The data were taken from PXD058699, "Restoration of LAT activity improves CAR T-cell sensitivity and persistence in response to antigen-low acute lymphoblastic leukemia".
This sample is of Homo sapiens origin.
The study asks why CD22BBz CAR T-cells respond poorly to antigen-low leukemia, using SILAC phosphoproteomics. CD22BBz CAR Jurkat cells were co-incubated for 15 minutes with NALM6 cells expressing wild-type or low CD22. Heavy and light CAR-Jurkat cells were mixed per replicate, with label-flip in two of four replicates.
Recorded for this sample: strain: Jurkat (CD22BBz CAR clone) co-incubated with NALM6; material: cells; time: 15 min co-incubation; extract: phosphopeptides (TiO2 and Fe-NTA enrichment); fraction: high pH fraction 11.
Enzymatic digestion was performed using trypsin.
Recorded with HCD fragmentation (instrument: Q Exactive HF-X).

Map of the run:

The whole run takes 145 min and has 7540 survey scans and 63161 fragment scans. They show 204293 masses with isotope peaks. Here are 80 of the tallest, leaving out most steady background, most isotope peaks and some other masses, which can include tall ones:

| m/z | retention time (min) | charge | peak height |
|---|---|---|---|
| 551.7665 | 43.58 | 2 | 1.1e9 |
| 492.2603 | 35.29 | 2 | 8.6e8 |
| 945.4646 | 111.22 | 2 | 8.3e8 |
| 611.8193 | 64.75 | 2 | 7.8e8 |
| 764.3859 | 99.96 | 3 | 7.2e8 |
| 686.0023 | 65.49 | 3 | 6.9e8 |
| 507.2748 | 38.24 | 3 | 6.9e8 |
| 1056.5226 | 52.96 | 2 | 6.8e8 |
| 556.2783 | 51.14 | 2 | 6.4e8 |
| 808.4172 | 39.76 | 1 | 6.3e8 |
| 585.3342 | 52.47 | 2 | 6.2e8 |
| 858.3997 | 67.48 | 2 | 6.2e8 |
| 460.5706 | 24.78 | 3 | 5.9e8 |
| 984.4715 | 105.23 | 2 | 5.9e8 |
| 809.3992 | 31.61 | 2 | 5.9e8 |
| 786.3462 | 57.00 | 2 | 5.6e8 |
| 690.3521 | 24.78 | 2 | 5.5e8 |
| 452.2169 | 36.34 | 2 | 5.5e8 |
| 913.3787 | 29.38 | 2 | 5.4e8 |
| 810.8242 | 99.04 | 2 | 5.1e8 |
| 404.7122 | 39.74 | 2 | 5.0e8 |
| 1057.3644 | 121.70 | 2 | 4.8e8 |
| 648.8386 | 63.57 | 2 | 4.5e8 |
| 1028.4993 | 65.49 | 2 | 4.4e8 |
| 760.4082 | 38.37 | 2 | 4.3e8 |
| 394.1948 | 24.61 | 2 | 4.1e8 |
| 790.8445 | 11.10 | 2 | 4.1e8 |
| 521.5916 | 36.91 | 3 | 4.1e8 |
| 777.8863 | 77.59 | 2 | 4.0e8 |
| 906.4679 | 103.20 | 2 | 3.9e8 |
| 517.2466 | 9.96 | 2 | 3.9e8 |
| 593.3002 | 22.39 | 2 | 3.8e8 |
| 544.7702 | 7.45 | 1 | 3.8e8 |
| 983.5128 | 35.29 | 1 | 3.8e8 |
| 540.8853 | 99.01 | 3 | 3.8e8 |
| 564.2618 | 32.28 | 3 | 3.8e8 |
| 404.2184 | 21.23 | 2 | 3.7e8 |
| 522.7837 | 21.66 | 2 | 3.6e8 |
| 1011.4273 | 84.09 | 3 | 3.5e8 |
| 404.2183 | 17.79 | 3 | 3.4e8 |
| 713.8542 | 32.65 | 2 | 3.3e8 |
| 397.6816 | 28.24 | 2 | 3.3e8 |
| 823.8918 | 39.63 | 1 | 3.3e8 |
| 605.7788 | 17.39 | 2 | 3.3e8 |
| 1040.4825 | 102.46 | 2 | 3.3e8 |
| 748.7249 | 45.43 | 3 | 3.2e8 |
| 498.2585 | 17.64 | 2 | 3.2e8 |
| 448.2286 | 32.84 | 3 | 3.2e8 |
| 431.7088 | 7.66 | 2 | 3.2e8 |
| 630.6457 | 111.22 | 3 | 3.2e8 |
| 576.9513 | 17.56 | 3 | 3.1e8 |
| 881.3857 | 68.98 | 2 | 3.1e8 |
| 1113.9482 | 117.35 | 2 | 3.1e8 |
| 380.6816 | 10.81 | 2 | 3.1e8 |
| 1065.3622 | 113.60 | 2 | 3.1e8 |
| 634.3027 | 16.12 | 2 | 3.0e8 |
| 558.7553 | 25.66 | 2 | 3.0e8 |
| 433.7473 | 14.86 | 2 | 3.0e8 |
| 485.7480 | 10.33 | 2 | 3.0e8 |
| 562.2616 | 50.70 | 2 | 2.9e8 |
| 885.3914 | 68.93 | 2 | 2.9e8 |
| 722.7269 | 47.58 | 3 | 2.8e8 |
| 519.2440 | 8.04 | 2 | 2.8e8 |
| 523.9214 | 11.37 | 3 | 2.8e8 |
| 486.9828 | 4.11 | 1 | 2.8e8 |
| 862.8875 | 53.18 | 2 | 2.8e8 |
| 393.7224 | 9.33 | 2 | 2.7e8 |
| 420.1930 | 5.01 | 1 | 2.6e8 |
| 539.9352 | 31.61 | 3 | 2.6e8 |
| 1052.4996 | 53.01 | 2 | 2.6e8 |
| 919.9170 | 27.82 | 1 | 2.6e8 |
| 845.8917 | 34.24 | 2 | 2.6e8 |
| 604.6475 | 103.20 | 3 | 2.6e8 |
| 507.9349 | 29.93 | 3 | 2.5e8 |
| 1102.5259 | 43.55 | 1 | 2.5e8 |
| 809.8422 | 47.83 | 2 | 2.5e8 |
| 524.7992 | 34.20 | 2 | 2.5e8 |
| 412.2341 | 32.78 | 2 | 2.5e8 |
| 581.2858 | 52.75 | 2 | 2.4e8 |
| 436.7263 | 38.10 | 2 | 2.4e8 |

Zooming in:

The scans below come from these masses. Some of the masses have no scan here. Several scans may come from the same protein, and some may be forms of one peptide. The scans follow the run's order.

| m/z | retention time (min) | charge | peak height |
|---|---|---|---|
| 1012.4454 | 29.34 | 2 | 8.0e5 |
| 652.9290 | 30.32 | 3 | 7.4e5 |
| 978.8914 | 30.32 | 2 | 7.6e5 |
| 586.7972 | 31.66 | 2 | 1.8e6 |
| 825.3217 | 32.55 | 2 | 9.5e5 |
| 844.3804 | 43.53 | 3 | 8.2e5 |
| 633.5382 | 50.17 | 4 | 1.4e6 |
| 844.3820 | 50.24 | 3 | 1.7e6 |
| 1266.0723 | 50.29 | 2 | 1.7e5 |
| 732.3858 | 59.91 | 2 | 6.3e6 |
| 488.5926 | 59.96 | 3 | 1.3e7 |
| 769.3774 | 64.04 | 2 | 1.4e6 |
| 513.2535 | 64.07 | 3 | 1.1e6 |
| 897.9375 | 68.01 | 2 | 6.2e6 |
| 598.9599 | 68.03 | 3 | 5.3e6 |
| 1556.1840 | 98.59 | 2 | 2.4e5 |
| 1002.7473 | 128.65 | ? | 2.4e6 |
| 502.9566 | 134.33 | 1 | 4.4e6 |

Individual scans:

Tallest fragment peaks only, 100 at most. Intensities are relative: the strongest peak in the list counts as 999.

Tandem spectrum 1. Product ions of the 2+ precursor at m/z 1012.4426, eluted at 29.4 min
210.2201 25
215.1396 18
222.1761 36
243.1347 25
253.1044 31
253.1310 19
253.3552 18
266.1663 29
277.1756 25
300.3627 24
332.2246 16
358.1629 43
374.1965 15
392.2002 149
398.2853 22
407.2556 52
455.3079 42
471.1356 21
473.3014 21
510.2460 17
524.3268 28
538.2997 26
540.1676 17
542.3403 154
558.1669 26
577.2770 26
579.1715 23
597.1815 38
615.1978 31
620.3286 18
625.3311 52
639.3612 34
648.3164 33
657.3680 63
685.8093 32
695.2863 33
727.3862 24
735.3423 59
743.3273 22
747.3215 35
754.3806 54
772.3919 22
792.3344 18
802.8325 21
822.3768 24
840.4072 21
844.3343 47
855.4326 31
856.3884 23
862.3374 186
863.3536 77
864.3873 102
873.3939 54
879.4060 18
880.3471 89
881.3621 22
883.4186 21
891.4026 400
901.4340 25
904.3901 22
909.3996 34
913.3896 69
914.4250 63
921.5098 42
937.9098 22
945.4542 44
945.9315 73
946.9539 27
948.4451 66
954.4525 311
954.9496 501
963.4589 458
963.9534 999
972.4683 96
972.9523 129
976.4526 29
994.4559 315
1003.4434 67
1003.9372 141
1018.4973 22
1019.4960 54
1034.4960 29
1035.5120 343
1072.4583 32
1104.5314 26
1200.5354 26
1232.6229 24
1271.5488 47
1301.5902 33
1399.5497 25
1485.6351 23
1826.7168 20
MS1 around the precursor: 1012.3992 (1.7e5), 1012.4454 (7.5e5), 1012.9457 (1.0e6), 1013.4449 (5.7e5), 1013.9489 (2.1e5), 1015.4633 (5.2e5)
Ions assigned: precursor-H3PO4(2+) 13C at 963.9534, precursor-H3PO4(2+) at 963.4589, b(9)-H3PO4 at 891.4026, y(10) at 1035.5120, b(3) at 392.2002, precursor-NH3(2+) at 1003.9372, precursor-H2O(2+) at 1003.4434, b(7) at 735.3423, y(7) at 754.3806, y(6) at 625.3311, y(4) at 407.2556, y(12)-H2O at 1271.5488, y(2) at 222.1761, b(13)-H3PO4 at 1301.5902, b(6) at 648.3164, y(11)-H3PO4 at 1104.5314, y(5) at 538.2997, b(5) at 577.2770, b(13) at 1399.5497, b(2) at 277.1756, b(8) at 822.3768, y(10)-NH3 at 1018.4973, y(3)-H2O at 332.2246
Peptide: R[+6.0201]NDGQASSS[+79.9663]PPSESMGQAK[+4.0251], 0.95

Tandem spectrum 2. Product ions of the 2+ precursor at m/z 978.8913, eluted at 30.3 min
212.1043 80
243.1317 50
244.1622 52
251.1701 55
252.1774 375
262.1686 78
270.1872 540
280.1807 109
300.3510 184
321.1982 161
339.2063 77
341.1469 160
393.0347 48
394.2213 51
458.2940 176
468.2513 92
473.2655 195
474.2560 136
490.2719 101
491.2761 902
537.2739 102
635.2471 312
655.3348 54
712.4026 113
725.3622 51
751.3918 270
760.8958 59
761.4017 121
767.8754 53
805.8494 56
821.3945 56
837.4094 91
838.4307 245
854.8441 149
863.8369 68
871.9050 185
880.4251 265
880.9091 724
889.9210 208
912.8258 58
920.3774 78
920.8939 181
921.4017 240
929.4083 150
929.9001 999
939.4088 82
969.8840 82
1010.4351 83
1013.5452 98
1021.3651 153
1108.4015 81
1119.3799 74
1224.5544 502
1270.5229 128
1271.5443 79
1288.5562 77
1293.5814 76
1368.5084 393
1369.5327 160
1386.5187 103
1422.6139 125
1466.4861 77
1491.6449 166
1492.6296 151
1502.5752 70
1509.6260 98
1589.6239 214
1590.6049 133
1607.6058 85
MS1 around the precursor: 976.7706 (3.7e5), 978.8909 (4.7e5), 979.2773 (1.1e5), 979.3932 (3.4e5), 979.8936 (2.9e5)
Ions assigned: precursor-H3PO4(2+) at 929.9001, y(4) at 491.2761, b(2) at 270.1872, y(10) at 1224.5544, b(11)-H3PO4 at 1368.5084, b(2)-H2O at 252.1774, b(5)-H3PO4 at 635.2471, y(6) at 751.3918, y(7) at 838.4307, y(13)-H3PO4 at 1589.6239, y(4)-H2O at 473.2655, internal PNE at 341.1469, b(8)-H3PO4 at 1021.3651, b(14)-H3PO4(2+) at 854.8441, y(4)-NH3 at 474.2560, y(12)-H3PO4 at 1422.6139, y(2) at 280.1807, b(4)-H3PO4 at 468.2513, precursor-H2O(2+) at 969.8840, b(9)-H3PO4 at 1108.4015, internal PN at 212.1043, y(2)-H2O at 262.1686, b(11) at 1466.4861, b(3)-H3PO4 at 339.2063, y(11)-H3PO4 at 1293.5814, y(12)-H2O at 1502.5752, y(7)-NH3 at 821.3945, y(3) at 394.2213
Peptide: HK[+4.0251]S[+79.9663]ES[+79.9663]PC[+57.0215]ESPYPNEK[+4.0251], 0.99

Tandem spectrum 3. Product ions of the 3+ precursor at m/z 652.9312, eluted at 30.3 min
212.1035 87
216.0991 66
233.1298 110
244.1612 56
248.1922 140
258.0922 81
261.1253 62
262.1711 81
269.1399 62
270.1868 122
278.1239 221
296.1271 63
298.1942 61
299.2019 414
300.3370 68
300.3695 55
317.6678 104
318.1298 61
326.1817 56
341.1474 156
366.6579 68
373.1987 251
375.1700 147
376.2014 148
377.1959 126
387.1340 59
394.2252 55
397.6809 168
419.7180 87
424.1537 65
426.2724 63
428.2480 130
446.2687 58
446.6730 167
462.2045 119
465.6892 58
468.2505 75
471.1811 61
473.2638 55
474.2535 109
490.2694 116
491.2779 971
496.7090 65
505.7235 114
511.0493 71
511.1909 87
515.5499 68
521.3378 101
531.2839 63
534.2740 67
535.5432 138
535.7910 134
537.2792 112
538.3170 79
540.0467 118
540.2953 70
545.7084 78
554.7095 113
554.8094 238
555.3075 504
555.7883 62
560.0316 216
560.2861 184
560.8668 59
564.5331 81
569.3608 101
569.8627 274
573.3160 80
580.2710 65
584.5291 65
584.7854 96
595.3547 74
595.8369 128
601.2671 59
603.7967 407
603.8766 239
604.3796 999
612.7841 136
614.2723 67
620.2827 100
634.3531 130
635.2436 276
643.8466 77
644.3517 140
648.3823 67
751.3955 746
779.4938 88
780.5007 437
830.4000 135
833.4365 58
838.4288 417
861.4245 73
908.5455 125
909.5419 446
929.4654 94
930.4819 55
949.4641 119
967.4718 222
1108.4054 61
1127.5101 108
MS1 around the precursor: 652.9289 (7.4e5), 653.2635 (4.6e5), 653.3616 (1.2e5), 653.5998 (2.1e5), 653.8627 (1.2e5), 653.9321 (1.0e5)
Same neutral mass as scan 2, in a different charge state and at about the same time. The peaks in common include scan 2's b(2), y(3), y(4), y(6) and y(7).
Ions assigned: y(4) at 491.2779, y(6) at 751.3955, y(7) at 838.4288, y(8) at 967.4718, b(7)-H3PO4(2+) at 446.6730, internal PNE at 341.1474, y(6)(2+) at 376.2014, internal YPN at 375.1700, y(10)(2+) at 612.7841, y(3)-NH3 at 377.1959, b(2) at 270.1868, y(8)-H2O at 949.4641, b(9)-H3PO4(2+) at 554.7095, y(4)-NH3 at 474.2535, y(9) at 1127.5101, b(8)-H3PO4(2+) at 511.1909, y(7)(2+) at 419.7180, y(2)-H2O at 262.1711, b(4)-H3PO4 at 468.2505, b(6)-H3PO4(2+) at 366.6579, b(5)-H3PO4(2+) at 318.1298, b(9)-H3PO4 at 1108.4054, internal PYPNE at 601.2671, internal PC[+57.0215]E at 387.1340, y(3) at 394.2252, y(4)-H2O at 473.2638
Peptide: HK[+4.0251]S[+79.9663]ES[+79.9663]PC[+57.0215]ESPYPNEK[+4.0251], 0.99

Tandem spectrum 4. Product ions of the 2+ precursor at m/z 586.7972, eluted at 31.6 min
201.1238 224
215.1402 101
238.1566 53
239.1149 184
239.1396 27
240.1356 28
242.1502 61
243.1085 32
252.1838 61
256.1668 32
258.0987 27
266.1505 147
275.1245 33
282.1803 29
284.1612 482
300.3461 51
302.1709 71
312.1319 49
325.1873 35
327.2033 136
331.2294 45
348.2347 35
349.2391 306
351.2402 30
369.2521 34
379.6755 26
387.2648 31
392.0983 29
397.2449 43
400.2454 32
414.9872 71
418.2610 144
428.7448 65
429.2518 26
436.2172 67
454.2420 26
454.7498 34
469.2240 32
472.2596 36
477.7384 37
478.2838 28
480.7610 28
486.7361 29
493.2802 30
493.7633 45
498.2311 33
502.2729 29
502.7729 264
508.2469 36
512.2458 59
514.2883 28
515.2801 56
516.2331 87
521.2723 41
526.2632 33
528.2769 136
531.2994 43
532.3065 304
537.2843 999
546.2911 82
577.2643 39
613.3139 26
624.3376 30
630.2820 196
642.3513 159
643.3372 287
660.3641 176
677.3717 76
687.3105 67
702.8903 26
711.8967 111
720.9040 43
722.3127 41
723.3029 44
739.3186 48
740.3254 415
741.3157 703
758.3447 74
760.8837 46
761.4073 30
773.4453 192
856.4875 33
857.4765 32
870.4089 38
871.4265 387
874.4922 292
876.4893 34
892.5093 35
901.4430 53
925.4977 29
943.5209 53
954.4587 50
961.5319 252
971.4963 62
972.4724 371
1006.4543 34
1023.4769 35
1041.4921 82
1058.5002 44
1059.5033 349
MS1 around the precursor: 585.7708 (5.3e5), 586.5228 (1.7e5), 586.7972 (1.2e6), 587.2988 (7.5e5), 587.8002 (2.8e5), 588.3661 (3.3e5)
Ions assigned: y(6)-NH3 at 741.3157, b(3)-H2O at 284.1612, y(6)-H2O at 740.3254, y(7) at 871.4265, y(8) at 972.4724, y(9) at 1059.5033, y(3) at 349.2391, y(5)-H3PO4 at 532.3065, y(8)-H3PO4 at 874.4922, y(9)-H3PO4 at 961.5319, b(2) at 201.1238, y(5) at 630.2820, y(7)-H3PO4 at 773.4453, y(6)-H3PO4 at 660.3641, y(4)-H3PO4 at 418.2610, internal TI at 215.1402, y(4) at 516.2331, y(9)-H2O at 1041.4921, y(6) at 758.3447, b(3) at 302.1709, y(7)(2+) at 436.2172, internal IQ at 242.1502, y(2) at 252.1838, y(8)-H2O at 954.4587, y(3)-H2O at 331.2294, b(4)-H2O at 397.2449, y(8)-H2O(2+) at 477.7384, y(4)-H2O at 498.2311, internal QN at 243.1085, y(8)(2+) at 486.7361, y(6)(2+) at 379.6755
Peptide: LSTIQNS[+79.9663]PTK[+4.0251], 0.99

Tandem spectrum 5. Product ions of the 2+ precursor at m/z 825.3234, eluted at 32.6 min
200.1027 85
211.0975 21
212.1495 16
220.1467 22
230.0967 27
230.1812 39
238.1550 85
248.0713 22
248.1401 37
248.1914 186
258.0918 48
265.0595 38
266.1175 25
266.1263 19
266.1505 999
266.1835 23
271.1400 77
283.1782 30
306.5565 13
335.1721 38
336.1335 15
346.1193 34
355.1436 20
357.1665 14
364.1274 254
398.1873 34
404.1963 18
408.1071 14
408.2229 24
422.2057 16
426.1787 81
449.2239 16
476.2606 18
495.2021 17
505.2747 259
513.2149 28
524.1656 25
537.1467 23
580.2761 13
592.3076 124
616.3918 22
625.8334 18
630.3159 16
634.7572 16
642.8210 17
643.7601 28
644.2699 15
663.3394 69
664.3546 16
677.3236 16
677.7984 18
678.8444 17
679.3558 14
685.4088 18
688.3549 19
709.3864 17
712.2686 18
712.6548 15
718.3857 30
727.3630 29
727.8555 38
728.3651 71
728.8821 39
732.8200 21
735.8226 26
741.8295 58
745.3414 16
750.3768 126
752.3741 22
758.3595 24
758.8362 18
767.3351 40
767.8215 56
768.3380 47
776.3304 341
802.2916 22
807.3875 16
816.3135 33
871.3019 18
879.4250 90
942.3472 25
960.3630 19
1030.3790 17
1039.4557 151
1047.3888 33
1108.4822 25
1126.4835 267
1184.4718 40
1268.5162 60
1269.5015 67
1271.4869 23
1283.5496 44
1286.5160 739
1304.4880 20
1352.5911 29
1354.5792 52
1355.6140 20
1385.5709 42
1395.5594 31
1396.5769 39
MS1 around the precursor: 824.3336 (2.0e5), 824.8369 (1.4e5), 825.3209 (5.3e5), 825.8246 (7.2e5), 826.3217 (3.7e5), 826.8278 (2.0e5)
Ions assigned: b(3)-H3PO4 at 266.1505, y(11) at 1286.5160, precursor-H3PO4(2+) at 776.3304, y(10) at 1126.4835, y(4) at 505.2747, b(3) at 364.1274, y(2) at 248.1914, y(9) at 1039.4557, y(7) at 750.3768, y(5) at 592.3076, y(8) at 879.4250, b(4)-H3PO4 at 426.1787, y(6) at 663.3394, y(11)-H2O at 1268.5162, y(13)(2+) at 741.8295, internal PC[+57.0215] at 258.0918, y(12) at 1385.5709, y(2)-H2O at 230.1812, b(2) at 265.0595, b(3)-H2O at 346.1193, precursor-H2O(2+) at 816.3135, b(10)-H3PO4 at 1047.3888, b(5)-H3PO4 at 513.2149, y(11)(2+) at 643.7601, internal PC[+57.0215]-CO at 230.0967, y(10)-H2O at 1108.4822, y(3) at 408.2229, internal C[+57.0215]SC[+57.0215]E at 537.1467, internal C[+57.0215]S at 248.0713, b(7)-H3PO4 at 802.2916, y(13)-H2O(2+) at 732.8200, internal PC[+57.0215]P at 355.1436, b(9)-H3PO4 at 960.3630, y(11)-H2O(2+) at 634.7572, a(3) at 336.1335
Peptide: S[+79.9663]PVC[+57.0215]SC[+57.0215]ESASPC[+57.0215]PK[+4.0251], 0.99

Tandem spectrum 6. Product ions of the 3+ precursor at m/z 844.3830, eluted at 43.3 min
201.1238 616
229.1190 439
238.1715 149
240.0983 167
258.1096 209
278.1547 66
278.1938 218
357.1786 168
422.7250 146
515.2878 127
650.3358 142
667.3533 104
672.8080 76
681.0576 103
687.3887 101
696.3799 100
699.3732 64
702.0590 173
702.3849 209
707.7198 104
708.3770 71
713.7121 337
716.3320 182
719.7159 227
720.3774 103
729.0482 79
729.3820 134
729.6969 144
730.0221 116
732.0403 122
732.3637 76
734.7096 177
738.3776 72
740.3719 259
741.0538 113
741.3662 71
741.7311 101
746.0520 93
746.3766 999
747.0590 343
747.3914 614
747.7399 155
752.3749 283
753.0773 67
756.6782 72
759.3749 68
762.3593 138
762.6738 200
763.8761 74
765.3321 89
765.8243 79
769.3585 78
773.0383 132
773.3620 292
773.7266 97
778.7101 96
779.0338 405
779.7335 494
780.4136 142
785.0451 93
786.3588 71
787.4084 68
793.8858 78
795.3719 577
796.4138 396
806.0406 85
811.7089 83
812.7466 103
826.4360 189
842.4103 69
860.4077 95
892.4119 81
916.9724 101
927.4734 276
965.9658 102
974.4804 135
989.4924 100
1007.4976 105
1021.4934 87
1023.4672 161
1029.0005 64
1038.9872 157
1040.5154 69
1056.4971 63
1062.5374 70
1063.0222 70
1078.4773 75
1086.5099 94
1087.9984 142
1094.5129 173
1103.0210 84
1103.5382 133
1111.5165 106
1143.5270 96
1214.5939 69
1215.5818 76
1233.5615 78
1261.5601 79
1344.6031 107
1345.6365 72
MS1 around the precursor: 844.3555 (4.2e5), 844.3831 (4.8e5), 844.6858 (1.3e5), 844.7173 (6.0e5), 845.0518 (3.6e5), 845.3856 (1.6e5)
Ions assigned: a(2) at 201.1238, y(7) at 747.3914, b(14)-H3PO4(2+) at 795.3719, b(2) at 229.1190, y(9)-H3PO4 at 927.4734, y(8)-H2O at 826.4360, b(3) at 357.1786, y(18)(2+) at 1023.4672, y(19)-H3PO4(2+) at 1038.9872, y(2) at 238.1715, y(8)(2+) at 422.7250, y(19)(2+) at 1087.9984, y(6) at 650.3358, y(18)-H3PO4(2+) at 974.4804, y(7)-H2O at 729.3820, y(14)-H3PO4(2+) at 720.3774, y(17)(2+) at 965.9658, y(17)-H3PO4(2+) at 916.9724, y(20)-NH3(2+) at 1143.5270, y(20)-H3PO4(2+) at 1103.0210, precursor-H3PO4(3+) at 811.7089, y(16)(2+) at 892.4119, y(14)(2+) at 769.3585, y(15)-H3PO4(2+) at 793.8858, y(11) at 1214.5939
Peptide: VEQEDFVM[+15.9949]EGHGK[+4.0251]T[+79.9663]PPPGEESK[+4.0251], 0.99

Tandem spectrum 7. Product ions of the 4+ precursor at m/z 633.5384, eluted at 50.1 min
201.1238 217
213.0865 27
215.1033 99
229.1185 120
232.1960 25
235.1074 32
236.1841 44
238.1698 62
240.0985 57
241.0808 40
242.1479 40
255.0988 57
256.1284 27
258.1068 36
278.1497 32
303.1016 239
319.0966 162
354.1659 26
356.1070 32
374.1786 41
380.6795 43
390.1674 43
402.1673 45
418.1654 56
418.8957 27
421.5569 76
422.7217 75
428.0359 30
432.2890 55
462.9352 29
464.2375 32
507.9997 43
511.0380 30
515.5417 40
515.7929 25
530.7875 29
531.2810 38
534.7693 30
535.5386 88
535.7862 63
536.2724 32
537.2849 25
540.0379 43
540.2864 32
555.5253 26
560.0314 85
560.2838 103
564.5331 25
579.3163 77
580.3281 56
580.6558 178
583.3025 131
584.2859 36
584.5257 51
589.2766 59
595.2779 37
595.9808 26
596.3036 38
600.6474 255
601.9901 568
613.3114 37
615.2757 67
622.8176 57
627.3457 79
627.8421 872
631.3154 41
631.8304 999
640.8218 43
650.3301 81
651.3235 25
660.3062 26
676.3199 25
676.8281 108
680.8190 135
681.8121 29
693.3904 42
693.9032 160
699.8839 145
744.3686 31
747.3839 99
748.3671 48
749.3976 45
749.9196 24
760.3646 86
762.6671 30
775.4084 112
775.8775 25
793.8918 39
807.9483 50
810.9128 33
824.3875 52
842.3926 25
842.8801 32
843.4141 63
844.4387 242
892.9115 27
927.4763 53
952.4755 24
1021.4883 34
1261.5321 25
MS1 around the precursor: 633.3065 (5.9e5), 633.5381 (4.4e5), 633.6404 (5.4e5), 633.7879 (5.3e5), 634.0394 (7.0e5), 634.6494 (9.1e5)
The same neutral mass as scan 6, in a different charge state, but 7 min later. The peaks in common include scan 6's b(2), y(2), y(6), y(7) and y(8)(2+).
Ions assigned: y(8) at 844.4387, a(2) at 201.1238, b(2) at 229.1185, y(7) at 747.3839, y(6) at 650.3301, y(12)-H3PO4(2+) at 627.3457, y(8)(2+) at 422.7217, y(2) at 238.1698, y(9)-H3PO4 at 927.4763, y(15)-H3PO4(2+) at 793.8918, y(16)(3+) at 595.2779, y(9)-H3PO4(2+) at 464.2375, y(15)(2+) at 842.8801
Peptide: VEQEDFVM[+15.9949]EGHGK[+4.0251]T[+79.9663]PPPGEESK[+4.0251], 0.90

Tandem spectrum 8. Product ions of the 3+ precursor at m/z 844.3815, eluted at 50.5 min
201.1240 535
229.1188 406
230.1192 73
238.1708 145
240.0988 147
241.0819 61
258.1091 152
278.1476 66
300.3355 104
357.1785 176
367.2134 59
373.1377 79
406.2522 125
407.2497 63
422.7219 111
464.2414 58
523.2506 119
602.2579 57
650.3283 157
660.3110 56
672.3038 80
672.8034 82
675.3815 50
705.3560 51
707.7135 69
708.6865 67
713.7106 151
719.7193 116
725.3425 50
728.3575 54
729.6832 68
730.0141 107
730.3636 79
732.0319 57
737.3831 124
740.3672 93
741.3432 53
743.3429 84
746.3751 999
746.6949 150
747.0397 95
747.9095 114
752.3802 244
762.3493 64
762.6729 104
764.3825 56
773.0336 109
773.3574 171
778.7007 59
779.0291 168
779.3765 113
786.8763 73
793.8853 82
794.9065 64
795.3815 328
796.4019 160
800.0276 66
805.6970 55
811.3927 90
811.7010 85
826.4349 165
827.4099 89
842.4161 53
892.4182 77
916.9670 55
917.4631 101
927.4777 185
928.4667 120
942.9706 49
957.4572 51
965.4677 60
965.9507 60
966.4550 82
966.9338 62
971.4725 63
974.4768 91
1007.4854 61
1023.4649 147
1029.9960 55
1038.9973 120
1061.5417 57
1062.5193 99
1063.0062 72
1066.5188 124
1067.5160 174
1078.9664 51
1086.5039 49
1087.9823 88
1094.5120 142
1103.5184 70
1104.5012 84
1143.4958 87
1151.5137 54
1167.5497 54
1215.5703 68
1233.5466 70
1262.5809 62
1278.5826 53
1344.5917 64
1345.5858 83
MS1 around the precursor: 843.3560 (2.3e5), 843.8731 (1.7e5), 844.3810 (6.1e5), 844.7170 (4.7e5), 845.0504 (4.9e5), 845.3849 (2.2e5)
Same neutral mass as scan 7, at another charge and at about the same time. Shared peaks include scan 7's b(2), y(2), y(6) and y(8)(2+).
Ions assigned: a(2) at 201.1240, b(2) at 229.1188, y(9)-H3PO4 at 927.4777, b(3) at 357.1785, y(8)-H2O at 826.4349, y(6) at 650.3283, y(18)(2+) at 1023.4649, y(2) at 238.1708, y(19)-H3PO4(2+) at 1038.9973, y(8)(2+) at 422.7219, y(17)-H3PO4(2+) 13C at 917.4631, y(18)-H3PO4(2+) at 974.4768, y(8)-NH3 at 827.4099, y(19)(2+) at 1087.9823, y(20)-NH3(2+) at 1143.4958, y(17)(2+) 13C at 966.4550, y(15)-H3PO4(2+) at 793.8853, internal QED at 373.1377, y(7)-NH3 at 730.3636, y(16)(2+) at 892.4182, y(17)(2+) at 965.9507, y(3) at 367.2134, y(9)-H3PO4(2+) at 464.2414, y(17)-H3PO4(2+) at 916.9670, y(21)-H3PO4(2+) at 1167.5497
Peptide: VEQEDFVM[+15.9949]EGHGK[+4.0251]T[+79.9663]PPPGEESK[+4.0251], 0.99

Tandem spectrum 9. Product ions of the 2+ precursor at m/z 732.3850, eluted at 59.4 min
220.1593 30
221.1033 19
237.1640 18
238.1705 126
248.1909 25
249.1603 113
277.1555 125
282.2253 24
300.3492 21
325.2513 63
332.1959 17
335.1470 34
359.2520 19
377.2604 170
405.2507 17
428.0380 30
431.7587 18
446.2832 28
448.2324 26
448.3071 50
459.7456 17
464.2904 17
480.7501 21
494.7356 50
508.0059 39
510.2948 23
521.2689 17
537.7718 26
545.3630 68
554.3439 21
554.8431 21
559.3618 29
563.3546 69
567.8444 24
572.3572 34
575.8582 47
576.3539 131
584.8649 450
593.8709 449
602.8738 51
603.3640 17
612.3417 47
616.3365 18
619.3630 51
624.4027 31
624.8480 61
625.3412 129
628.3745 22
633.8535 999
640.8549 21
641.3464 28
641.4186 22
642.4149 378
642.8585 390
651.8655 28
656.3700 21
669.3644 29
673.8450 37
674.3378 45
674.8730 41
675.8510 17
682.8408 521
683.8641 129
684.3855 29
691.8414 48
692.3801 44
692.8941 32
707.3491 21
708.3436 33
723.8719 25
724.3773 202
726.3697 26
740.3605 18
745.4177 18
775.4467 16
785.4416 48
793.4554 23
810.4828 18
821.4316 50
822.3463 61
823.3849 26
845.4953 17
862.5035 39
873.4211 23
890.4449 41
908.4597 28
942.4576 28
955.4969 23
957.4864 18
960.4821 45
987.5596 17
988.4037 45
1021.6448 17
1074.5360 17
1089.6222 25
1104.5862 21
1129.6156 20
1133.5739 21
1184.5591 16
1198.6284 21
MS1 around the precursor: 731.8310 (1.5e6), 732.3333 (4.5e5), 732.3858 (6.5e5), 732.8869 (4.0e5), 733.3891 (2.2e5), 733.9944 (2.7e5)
Ions assigned: y(6) at 642.4149, b(6)-H3PO4 at 724.3773, y(2) at 238.1705, b(2) at 277.1555, a(2) at 249.1603, y(5) at 545.3630, b(6) at 822.3463, y(4) at 448.3071, b(7)-H3PO4 at 821.4316, y(8) at 960.4821, y(8)-H3PO4 at 862.5035, y(6)-H2O at 624.4027, y(2)-H2O at 220.1593, b(5) at 641.3464, y(9)(2+) at 537.7718, precursor-NH3(2+) at 723.8719, y(10)-H3PO4 at 1089.6222, y(8)(2+) at 480.7501, y(8)-H3PO4(2+) at 431.7587, y(9) at 1074.5360, y(11)(2+) at 675.8510, internal PPPL at 405.2507, b(8)-H3PO4(2+) at 459.7456
Peptide: LYINHT[+79.9663]PPPLSK[+4.0251], 0.99

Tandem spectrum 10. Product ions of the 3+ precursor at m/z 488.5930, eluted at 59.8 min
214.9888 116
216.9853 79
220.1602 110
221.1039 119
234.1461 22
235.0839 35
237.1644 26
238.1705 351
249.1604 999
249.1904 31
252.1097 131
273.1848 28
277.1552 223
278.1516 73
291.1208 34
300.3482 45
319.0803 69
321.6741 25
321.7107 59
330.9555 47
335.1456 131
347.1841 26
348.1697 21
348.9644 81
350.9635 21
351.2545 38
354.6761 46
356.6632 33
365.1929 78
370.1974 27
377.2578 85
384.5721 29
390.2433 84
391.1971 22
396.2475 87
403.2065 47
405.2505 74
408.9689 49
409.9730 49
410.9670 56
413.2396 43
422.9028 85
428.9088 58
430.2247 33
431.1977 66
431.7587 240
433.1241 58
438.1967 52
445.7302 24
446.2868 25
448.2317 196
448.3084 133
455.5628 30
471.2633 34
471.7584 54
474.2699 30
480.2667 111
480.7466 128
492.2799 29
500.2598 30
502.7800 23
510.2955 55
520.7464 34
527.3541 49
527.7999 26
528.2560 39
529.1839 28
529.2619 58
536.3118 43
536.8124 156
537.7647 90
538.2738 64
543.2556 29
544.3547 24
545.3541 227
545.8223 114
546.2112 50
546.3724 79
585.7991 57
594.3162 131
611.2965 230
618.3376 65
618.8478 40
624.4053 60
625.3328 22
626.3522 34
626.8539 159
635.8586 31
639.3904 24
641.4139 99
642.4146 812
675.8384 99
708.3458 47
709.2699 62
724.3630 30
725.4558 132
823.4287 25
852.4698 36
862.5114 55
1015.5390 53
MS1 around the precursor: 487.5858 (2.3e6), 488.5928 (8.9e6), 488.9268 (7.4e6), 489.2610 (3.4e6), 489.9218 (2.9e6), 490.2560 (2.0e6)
Same neutral mass as scan 9, in a different charge state and at about the same time. Recurring here: that scan's b(2), y(2), y(4), y(6), y(8)(2+), y(9)(2+) and y(11)(2+).
Ions assigned: a(2) at 249.1604, y(6) at 642.4146, y(2) at 238.1705, y(8)-H3PO4(2+) at 431.7587, b(2) at 277.1552, y(11)-H3PO4(2+) at 626.8539, y(4) at 448.3084, y(7)-H3PO4 at 725.4558, internal NH at 252.1097, y(10)(2+) at 594.3162, y(8)(2+) at 480.7466, y(2)-H2O at 220.1602, y(11)(2+) at 675.8384, y(9)(2+) at 537.7647, b(3) at 390.2433, internal INH at 365.1929, internal PPPL at 405.2505, internal HT[+79.9663] at 319.0803, y(6)-H2O at 624.4053, y(6)(2+) at 321.7107, y(9)-NH3(2+) at 529.2619, internal NHT[+79.9663] at 433.1241, y(10)-NH3(2+) at 585.7991, y(8)-H3PO4 at 862.5114, b(9)-H3PO4 at 1015.5390, internal INHT[+79.9663] at 546.2112, y(5)-H2O at 527.3541, internal YINH at 528.2560, y(3) at 351.2545, internal PPPLS at 492.2799, y(5)(2+) at 273.1848, y(7) at 823.4287, internal YIN at 391.1971
Peptide: LYINHT[+79.9663]PPPLSK[+4.0251], 0.99

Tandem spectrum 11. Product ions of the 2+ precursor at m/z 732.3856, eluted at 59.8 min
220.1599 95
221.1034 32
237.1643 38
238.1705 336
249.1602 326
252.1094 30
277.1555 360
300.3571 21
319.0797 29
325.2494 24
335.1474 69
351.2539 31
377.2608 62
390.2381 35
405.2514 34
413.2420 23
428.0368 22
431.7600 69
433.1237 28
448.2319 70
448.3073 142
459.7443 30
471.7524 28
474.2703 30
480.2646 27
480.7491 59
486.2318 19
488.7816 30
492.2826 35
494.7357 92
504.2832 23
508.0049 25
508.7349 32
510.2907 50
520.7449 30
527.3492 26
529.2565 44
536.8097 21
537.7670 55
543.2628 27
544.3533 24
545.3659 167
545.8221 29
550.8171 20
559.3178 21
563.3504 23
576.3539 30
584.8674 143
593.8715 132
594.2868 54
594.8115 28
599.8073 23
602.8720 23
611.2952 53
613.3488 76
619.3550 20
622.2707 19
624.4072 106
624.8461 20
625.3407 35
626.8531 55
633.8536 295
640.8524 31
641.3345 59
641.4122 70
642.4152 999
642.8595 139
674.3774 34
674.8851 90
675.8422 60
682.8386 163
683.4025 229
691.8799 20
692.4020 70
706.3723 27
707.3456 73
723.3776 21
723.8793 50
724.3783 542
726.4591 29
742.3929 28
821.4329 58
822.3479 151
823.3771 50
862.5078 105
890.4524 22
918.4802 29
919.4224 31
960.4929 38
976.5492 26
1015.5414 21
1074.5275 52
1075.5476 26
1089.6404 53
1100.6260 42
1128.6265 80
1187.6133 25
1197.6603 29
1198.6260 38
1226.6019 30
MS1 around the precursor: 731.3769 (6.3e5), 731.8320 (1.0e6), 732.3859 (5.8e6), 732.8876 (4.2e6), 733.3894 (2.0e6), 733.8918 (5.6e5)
Same neutral mass as scan 10, at another charge and at about the same time. Recurring here: that scan's b(3), y(2), y(3), y(4), y(6), y(8)(2+), y(9)(2+) and y(11)(2+).
Ions assigned: y(6) at 642.4152, b(6)-H3PO4 at 724.3783, b(2) at 277.1555, y(2) at 238.1705, a(2) at 249.1602, precursor-H3PO4(2+) at 683.4025, y(5) at 545.3659, b(6) at 822.3479, y(4) at 448.3073, y(6)-H2O at 624.4072, y(8)-H3PO4 at 862.5078, y(2)-H2O at 220.1599, b(10)-H3PO4 at 1128.6265, a(5) at 613.3488, y(8)-H3PO4(2+) at 431.7600, y(11)(2+) at 675.8422, b(5) at 641.3345, y(8)(2+) at 480.7491, b(7)-H3PO4 at 821.4329, y(9)(2+) at 537.7670, y(11)-H3PO4(2+) at 626.8531, y(10)-H3PO4 at 1089.6404, y(9) at 1074.5275, precursor-NH3(2+) at 723.8793, y(9)-NH3(2+) at 529.2565, y(8) at 960.4929, b(3) at 390.2381, internal PPPLS at 492.2826, internal PPPL at 405.2514, b(8)(2+) at 508.7349, b(7) at 919.4224, y(3) at 351.2539, internal NH at 252.1094, b(8)-H3PO4(2+) at 459.7443, b(10) at 1226.6019, y(9)-H3PO4(2+) at 488.7816, internal HT[+79.9663] at 319.0797, b(8)-H3PO4 at 918.4802, internal NHT[+79.9663] at 433.1237, y(5)-H2O at 527.3492, y(9)-H3PO4 at 976.5492, y(10) at 1187.6133, b(4) at 504.2832, b(9)-H3PO4 at 1015.5414, precursor-H2O(2+) at 723.3776
Peptide: LYINHT[+79.9663]PPPLSK[+4.0251], 0.99

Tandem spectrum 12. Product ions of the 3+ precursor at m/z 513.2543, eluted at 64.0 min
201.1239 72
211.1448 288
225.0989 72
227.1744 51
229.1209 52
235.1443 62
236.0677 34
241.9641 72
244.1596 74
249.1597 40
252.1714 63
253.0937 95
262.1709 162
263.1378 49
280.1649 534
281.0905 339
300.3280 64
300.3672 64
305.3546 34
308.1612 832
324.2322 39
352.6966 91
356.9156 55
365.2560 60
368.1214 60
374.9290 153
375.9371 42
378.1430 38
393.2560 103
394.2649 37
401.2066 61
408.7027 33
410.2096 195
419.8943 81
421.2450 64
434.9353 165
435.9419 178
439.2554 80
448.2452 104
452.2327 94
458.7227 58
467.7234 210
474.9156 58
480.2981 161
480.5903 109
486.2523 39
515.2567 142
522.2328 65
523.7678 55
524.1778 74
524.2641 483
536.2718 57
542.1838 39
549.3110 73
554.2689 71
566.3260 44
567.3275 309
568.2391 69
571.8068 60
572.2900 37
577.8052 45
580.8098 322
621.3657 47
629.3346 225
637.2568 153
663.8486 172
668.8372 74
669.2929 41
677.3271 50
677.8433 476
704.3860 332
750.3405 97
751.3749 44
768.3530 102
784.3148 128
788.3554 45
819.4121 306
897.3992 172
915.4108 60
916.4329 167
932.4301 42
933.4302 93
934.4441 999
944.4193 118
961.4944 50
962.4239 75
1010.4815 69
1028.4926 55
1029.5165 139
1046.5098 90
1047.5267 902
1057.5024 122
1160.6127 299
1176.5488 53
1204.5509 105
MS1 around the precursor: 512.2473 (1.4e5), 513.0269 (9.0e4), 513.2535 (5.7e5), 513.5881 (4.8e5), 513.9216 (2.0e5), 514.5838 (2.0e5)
Ions assigned: y(8) at 934.4441, y(9) at 1047.5267, b(3)-H3PO4 at 280.1649, y(9)(2+) at 524.2641, b(2) at 281.0905, y(6) at 704.3860, y(10)(2+) at 580.8098, y(5) at 567.3275, y(7) at 819.4121, y(10) at 1160.6127, internal PL at 211.1448, y(11)(2+) at 629.3346, y(8)(2+) at 467.7234, y(7)(2+) at 410.2096, y(12)-H3PO4(2+) at 663.8486, y(8)-H2O at 916.4329, y(2)-H2O at 262.1709, y(4) at 480.2981, y(9)-H2O(2+) at 515.2567, y(9)-H2O at 1029.5165, precursor-H3PO4(3+) at 480.5903, b(4)-H3PO4 at 393.2560, a(2) at 253.0937, y(6)(2+) at 352.6966, y(11)(3+) at 419.8943, internal PLID at 439.2554, y(5)-H2O at 549.3110, internal HS at 225.0989, internal SL at 201.1239, y(7)-H2O(2+) at 401.2066, internal DDH at 368.1214, y(10)-H2O(2+) at 571.8068, y(8)-H2O(2+) at 458.7227, internal LI at 227.1744, b(6)-H3PO4 at 621.3657, b(3) at 378.1430, y(10)-NH3(2+) at 572.2900
Peptide: IS[+79.9663]PLIDDHSSLEK[+4.0251], 0.99

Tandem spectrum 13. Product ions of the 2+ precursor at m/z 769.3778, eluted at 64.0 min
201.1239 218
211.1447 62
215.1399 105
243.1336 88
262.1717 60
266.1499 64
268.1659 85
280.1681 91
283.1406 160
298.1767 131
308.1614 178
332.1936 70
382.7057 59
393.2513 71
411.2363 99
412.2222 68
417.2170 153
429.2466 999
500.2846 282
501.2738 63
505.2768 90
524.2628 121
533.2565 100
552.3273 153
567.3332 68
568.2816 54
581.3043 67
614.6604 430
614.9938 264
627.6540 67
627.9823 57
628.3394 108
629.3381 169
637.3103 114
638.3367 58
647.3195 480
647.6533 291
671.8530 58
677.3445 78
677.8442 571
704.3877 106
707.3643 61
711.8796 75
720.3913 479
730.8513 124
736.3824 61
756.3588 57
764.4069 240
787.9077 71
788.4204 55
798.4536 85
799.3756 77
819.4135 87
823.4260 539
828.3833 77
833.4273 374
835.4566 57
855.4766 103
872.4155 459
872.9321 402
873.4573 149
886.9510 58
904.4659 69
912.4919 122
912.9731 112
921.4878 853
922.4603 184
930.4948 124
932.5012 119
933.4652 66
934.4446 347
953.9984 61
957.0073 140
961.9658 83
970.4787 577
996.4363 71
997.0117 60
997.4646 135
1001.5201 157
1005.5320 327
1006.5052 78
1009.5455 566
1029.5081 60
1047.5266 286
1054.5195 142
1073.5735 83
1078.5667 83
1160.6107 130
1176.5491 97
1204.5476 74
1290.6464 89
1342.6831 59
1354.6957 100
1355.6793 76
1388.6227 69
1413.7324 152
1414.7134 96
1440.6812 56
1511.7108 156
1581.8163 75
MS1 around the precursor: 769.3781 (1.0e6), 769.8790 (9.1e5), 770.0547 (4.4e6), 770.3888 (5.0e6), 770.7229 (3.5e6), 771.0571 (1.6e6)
The same neutral mass as scan 12, at another charge and at about the same time. Recurring here: scan 12's y(5), y(6), y(7), y(8), y(9), y(9)(2+), y(10) and y(11)(2+).
Ions assigned: precursor-H3PO4(2+) at 720.3913, y(8) at 934.4446, y(9) at 1047.5266, y(11)(2+) at 629.3381, b(8)-H3PO4 at 873.4573, y(10) at 1160.6107, y(9)(2+) at 524.2628, y(6) at 704.3877, b(3)-H3PO4 at 280.1681, y(7) at 819.4135, b(4)-H3PO4 at 393.2513, y(5) at 567.3332, b(7)-H3PO4 at 736.3824, y(2)-H2O at 262.1717, y(9)-H2O at 1029.5081
Peptide: IS[+79.9663]PLIDDHSSLEK[+4.0251], 0.90

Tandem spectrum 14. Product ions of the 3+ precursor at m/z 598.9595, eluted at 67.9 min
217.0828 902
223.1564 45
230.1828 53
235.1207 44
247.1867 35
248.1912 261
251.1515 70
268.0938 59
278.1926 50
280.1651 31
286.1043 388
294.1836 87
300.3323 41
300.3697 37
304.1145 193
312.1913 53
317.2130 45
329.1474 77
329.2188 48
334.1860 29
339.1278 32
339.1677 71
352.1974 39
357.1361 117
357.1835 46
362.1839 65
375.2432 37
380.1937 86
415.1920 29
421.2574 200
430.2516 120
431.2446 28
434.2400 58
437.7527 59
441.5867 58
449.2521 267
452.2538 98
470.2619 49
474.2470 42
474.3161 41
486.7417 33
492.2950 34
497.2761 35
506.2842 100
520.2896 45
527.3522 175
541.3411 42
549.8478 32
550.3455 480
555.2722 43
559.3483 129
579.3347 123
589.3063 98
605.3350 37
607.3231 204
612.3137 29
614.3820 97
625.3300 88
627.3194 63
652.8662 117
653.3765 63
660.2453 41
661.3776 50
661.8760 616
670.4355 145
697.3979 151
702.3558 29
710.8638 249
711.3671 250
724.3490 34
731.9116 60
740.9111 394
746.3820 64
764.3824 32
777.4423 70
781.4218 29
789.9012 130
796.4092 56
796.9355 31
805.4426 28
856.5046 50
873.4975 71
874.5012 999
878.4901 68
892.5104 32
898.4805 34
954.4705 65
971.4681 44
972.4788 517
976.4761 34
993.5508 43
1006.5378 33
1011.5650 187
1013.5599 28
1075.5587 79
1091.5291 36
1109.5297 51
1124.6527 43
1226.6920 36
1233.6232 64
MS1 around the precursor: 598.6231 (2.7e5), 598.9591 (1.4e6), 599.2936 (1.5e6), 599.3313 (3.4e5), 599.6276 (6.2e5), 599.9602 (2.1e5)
Ions assigned: y(8)-H3PO4 at 874.5012, b(2) at 217.0828, y(12)-H3PO4(2+) at 661.8760, y(8) at 972.4788, y(14)-H3PO4(2+) at 740.9111, b(3)-H2O at 286.1043, internal PTLH at 449.2521, y(2) at 248.1912, y(12)(2+) 13C at 711.3671, y(12)(2+) at 710.8638, y(5)-H2O at 607.3231, b(3) at 304.1145, y(9)-H3PO4 at 1011.5650, y(5)-H3PO4 at 527.3522, y(13)-H3PO4(2+) at 697.3979, y(14)(2+) at 789.9012, y(9)-H3PO4(2+) at 506.2842, y(6)-H3PO4 at 614.3820, y(5) at 625.3300, internal PTL-H2O at 294.1836, internal LH at 251.1515, y(7)-H3PO4 at 777.4423, y(8)-H2O at 954.4705, y(13)(2+) at 746.3820, y(8)-H3PO4(2+) at 437.7527, y(2)-H2O at 230.1828, internal PTL at 312.1913, y(9) at 1109.5297, y(3)-H3PO4 at 317.2130, internal LH-CO at 223.1564, internal HP at 235.1207, y(9)(2+) at 555.2722, y(10)-H3PO4 at 1124.6527, internal TLH at 352.1974, y(9)-H2O at 1091.5291, y(8)(2+) at 486.7417, y(12)-NH3(2+) at 702.3558, internal TLH-H2O at 334.1860, y(3) at 415.1920
Peptide: SESAPTLHPYSPLS[+79.9663]PK[+4.0251], 0.99

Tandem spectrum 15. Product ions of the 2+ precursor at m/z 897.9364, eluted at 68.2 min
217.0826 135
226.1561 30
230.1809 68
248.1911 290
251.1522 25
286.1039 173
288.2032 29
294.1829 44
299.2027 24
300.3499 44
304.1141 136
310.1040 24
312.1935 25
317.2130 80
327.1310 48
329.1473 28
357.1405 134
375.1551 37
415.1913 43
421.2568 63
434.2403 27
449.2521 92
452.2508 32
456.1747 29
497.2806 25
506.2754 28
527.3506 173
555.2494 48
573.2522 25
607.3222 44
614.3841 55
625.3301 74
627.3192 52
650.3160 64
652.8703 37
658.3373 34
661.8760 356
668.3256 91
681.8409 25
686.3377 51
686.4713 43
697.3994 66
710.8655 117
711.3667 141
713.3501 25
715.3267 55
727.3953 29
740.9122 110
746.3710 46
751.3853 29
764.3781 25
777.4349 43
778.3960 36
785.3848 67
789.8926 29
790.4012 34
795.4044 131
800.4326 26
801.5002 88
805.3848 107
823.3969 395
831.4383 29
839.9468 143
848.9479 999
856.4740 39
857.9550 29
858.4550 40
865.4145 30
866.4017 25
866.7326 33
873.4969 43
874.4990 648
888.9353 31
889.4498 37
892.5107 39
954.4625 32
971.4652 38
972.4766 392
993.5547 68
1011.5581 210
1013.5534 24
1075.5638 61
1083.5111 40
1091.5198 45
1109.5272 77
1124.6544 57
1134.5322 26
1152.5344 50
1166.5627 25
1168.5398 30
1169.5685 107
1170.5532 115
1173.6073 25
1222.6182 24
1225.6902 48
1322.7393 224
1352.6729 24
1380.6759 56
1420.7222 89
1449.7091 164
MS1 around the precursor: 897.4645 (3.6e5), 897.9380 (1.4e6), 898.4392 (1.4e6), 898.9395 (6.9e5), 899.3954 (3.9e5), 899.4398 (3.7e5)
The same neutral mass as scan 14, at another charge and at about the same time. Shared peaks include that scan's b(3), y(2), y(3), y(5), y(8), y(9), y(12)(2+) and y(14)(2+).
Ions assigned: precursor-H3PO4(2+) at 848.9479, y(8)-H3PO4 at 874.4990, b(8) at 823.3969, y(8) at 972.4766, y(12)-H3PO4(2+) at 661.8760, y(2) at 248.1911, y(12)-H3PO4 at 1322.7393, y(9)-H3PO4 at 1011.5581, y(5)-H3PO4 at 527.3506, b(3)-H2O at 286.1039, b(14)-H3PO4 at 1449.7091, y(12)(2+) 13C at 711.3667, b(3) at 304.1141, b(2) at 217.0826, b(4)-H2O at 357.1405, a(8) at 795.4044, y(12)(2+) at 710.8655, b(11) at 1170.5532, y(14)-H3PO4(2+) at 740.9122, b(8)-H2O at 805.3848, internal PTLH at 449.2521, b(7)-H2O at 668.3256, y(12) at 1420.7222, y(3)-H3PO4 at 317.2130, y(9) at 1109.5272, y(5) at 625.3301, y(2)-H2O at 230.1809, y(13)-H3PO4(2+) at 697.3994, y(10)-H3PO4 at 1124.6544, b(13) at 1380.6759, y(6)-H3PO4 at 614.3841, b(7) at 686.3377, b(11)-H2O at 1152.5344, y(11)-H3PO4 at 1225.6902, b(6)-H2O at 555.2494, y(9)-H2O at 1091.5198, internal PTL-H2O at 294.1829, y(5)-H2O at 607.3222, y(7)-H3PO4 at 777.4349, y(3) at 415.1913, b(10) at 1083.5111, b(4) at 375.1551, y(14)(2+) 13C at 790.4012, y(8)-H2O at 954.4625, precursor-H2O(2+) at 888.9353, y(14)(2+) at 789.8926, y(9)-H3PO4(2+) at 506.2754, b(13)-H2O(2+) at 681.8409, internal PTL at 312.1935, b(6) at 573.2522, internal LH at 251.1522, y(10) at 1222.6182
Peptide: SESAPTLHPYSPLS[+79.9663]PK[+4.0251], 0.99

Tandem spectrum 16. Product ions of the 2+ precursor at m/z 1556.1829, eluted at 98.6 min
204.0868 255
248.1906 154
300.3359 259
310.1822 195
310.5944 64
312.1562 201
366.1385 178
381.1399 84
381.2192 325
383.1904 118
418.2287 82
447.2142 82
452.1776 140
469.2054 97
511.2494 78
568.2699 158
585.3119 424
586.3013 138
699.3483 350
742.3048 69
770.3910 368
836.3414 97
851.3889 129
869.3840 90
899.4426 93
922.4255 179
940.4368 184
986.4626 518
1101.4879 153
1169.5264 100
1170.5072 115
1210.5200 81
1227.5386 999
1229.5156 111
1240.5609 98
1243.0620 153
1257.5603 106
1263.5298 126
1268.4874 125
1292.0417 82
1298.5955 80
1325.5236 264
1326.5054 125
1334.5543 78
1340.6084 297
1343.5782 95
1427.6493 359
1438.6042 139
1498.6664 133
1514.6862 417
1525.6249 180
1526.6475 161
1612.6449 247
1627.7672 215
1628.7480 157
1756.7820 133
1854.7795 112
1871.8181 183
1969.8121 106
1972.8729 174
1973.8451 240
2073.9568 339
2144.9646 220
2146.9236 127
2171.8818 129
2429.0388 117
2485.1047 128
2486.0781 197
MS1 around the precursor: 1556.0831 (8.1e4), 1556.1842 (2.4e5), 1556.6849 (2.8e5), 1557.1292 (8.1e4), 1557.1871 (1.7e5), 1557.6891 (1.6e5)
Ions assigned: y(12)-H3PO4 at 1227.5386, y(9) at 986.4626, y(5) at 585.3119, y(15)-H3PO4 at 1514.6862, y(7) at 770.3910, y(14)-H3PO4 at 1427.6493, y(6) at 699.3483, y(20)-H3PO4 at 2073.9568, y(3) at 381.2192, y(13)-H3PO4 at 1340.6084, y(12) at 1325.5236, y(15) at 1612.6449, y(21)-H3PO4 at 2144.9646, y(16)-H3PO4 at 1627.7672, b(3)-H2O at 312.1562, b(26)-H3PO4 at 2486.0781, y(2) at 310.1822, b(10) at 940.4368, y(18)-H3PO4 at 1871.8181, y(14) at 1525.6249, b(10)-H2O at 922.4255, y(19)-H3PO4 at 1972.8729, b(6)-H2O at 568.2699, y(10) at 1101.4879, y(25)-H3PO4(2+) at 1243.0620, y(13) at 1438.6042, y(17)-H3PO4 at 1756.7820, b(9)-H2O at 851.3889, y(20) at 2171.8818, y(25)-H3PO4 at 2485.1047, y(24)(2+) at 1263.5298, y(11) at 1268.4874, b(4)-H2O at 383.1904, y(23) at 2429.0388, y(11)-H3PO4 at 1170.5072, y(17) at 1854.7795, b(13) at 1257.5603, y(18) at 1969.8121, y(8) at 899.4426, y(25)(2+) at 1292.0417, b(5)-H2O at 511.2494
Peptide: ESLAQGPDAATTDELSSLGS[+79.9663]DSEANGFAER[+6.0201], 0.99

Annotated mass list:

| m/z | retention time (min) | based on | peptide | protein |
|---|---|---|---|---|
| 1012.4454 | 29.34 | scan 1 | R[+6.0201]NDGQASSS[+79.9663]PPSESMGQAK[+4.0251] | SLX4IP |
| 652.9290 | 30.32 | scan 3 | HK[+4.0251]S[+79.9663]ES[+79.9663]PC[+57.0215]ESPYPNEK[+4.0251] | THOC2 |
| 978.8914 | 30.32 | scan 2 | HK[+4.0251]S[+79.9663]ES[+79.9663]PC[+57.0215]ESPYPNEK[+4.0251] | THOC2 |
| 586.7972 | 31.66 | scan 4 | LSTIQNS[+79.9663]PTK[+4.0251] | SLX4IP |
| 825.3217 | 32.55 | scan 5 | S[+79.9663]PVC[+57.0215]SC[+57.0215]ESASPC[+57.0215]PK[+4.0251] | SLX4IP |
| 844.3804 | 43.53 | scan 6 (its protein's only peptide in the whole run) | VEQEDFVM[+15.9949]EGHGK[+4.0251]T[+79.9663]PPPGEESK[+4.0251] | TNRC6B (rests on one peptide) |
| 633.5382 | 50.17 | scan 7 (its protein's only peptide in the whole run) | VEQEDFVM[+15.9949]EGHGK[+4.0251]T[+79.9663]PPPGEESK[+4.0251] | TNRC6B (rests on one peptide) |
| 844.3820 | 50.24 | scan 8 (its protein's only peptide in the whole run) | VEQEDFVM[+15.9949]EGHGK[+4.0251]T[+79.9663]PPPGEESK[+4.0251] | TNRC6B (rests on one peptide) |
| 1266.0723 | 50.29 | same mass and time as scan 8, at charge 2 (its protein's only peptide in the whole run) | VEQEDFVM[+15.9949]EGHGK[+4.0251]T[+79.9663]PPPGEESK[+4.0251] | TNRC6B (rests on one peptide) |
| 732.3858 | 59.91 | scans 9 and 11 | LYINHT[+79.9663]PPPLSK[+4.0251] | THOC2 |
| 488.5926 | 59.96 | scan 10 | LYINHT[+79.9663]PPPLSK[+4.0251] | THOC2 |
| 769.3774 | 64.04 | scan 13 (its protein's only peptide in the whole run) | IS[+79.9663]PLIDDHSSLEK[+4.0251] | GIN1 (rests on one peptide) |
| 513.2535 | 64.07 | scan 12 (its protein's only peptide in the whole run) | IS[+79.9663]PLIDDHSSLEK[+4.0251] | GIN1 (rests on one peptide) |
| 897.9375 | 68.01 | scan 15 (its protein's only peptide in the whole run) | SESAPTLHPYSPLS[+79.9663]PK[+4.0251] | PPP1R13L (rests on one peptide) |
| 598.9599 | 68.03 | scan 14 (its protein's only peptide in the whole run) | SESAPTLHPYSPLS[+79.9663]PK[+4.0251] | PPP1R13L (rests on one peptide) |
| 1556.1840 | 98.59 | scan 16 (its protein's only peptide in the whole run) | ESLAQGPDAATTDELSSLGS[+79.9663]DSEANGFAER[+6.0201] | TBC1D10A (rests on one peptide) |
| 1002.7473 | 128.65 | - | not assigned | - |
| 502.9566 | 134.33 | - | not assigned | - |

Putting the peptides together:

- Scans 1, 4 and 5: 3 peptides of Protein SLX4IP (SLX4IP, Q5VYV7). These scans cover residues 205-223, 271-284 and 390-399 of its 408 residues.
- Scans 2, 3, 9, 10 and 11: 2 peptides of THO complex subunit 2 (THOC2, Q8NI27). These scans cover residues 1438-1449 and 1512-1526 of its 1593 residues.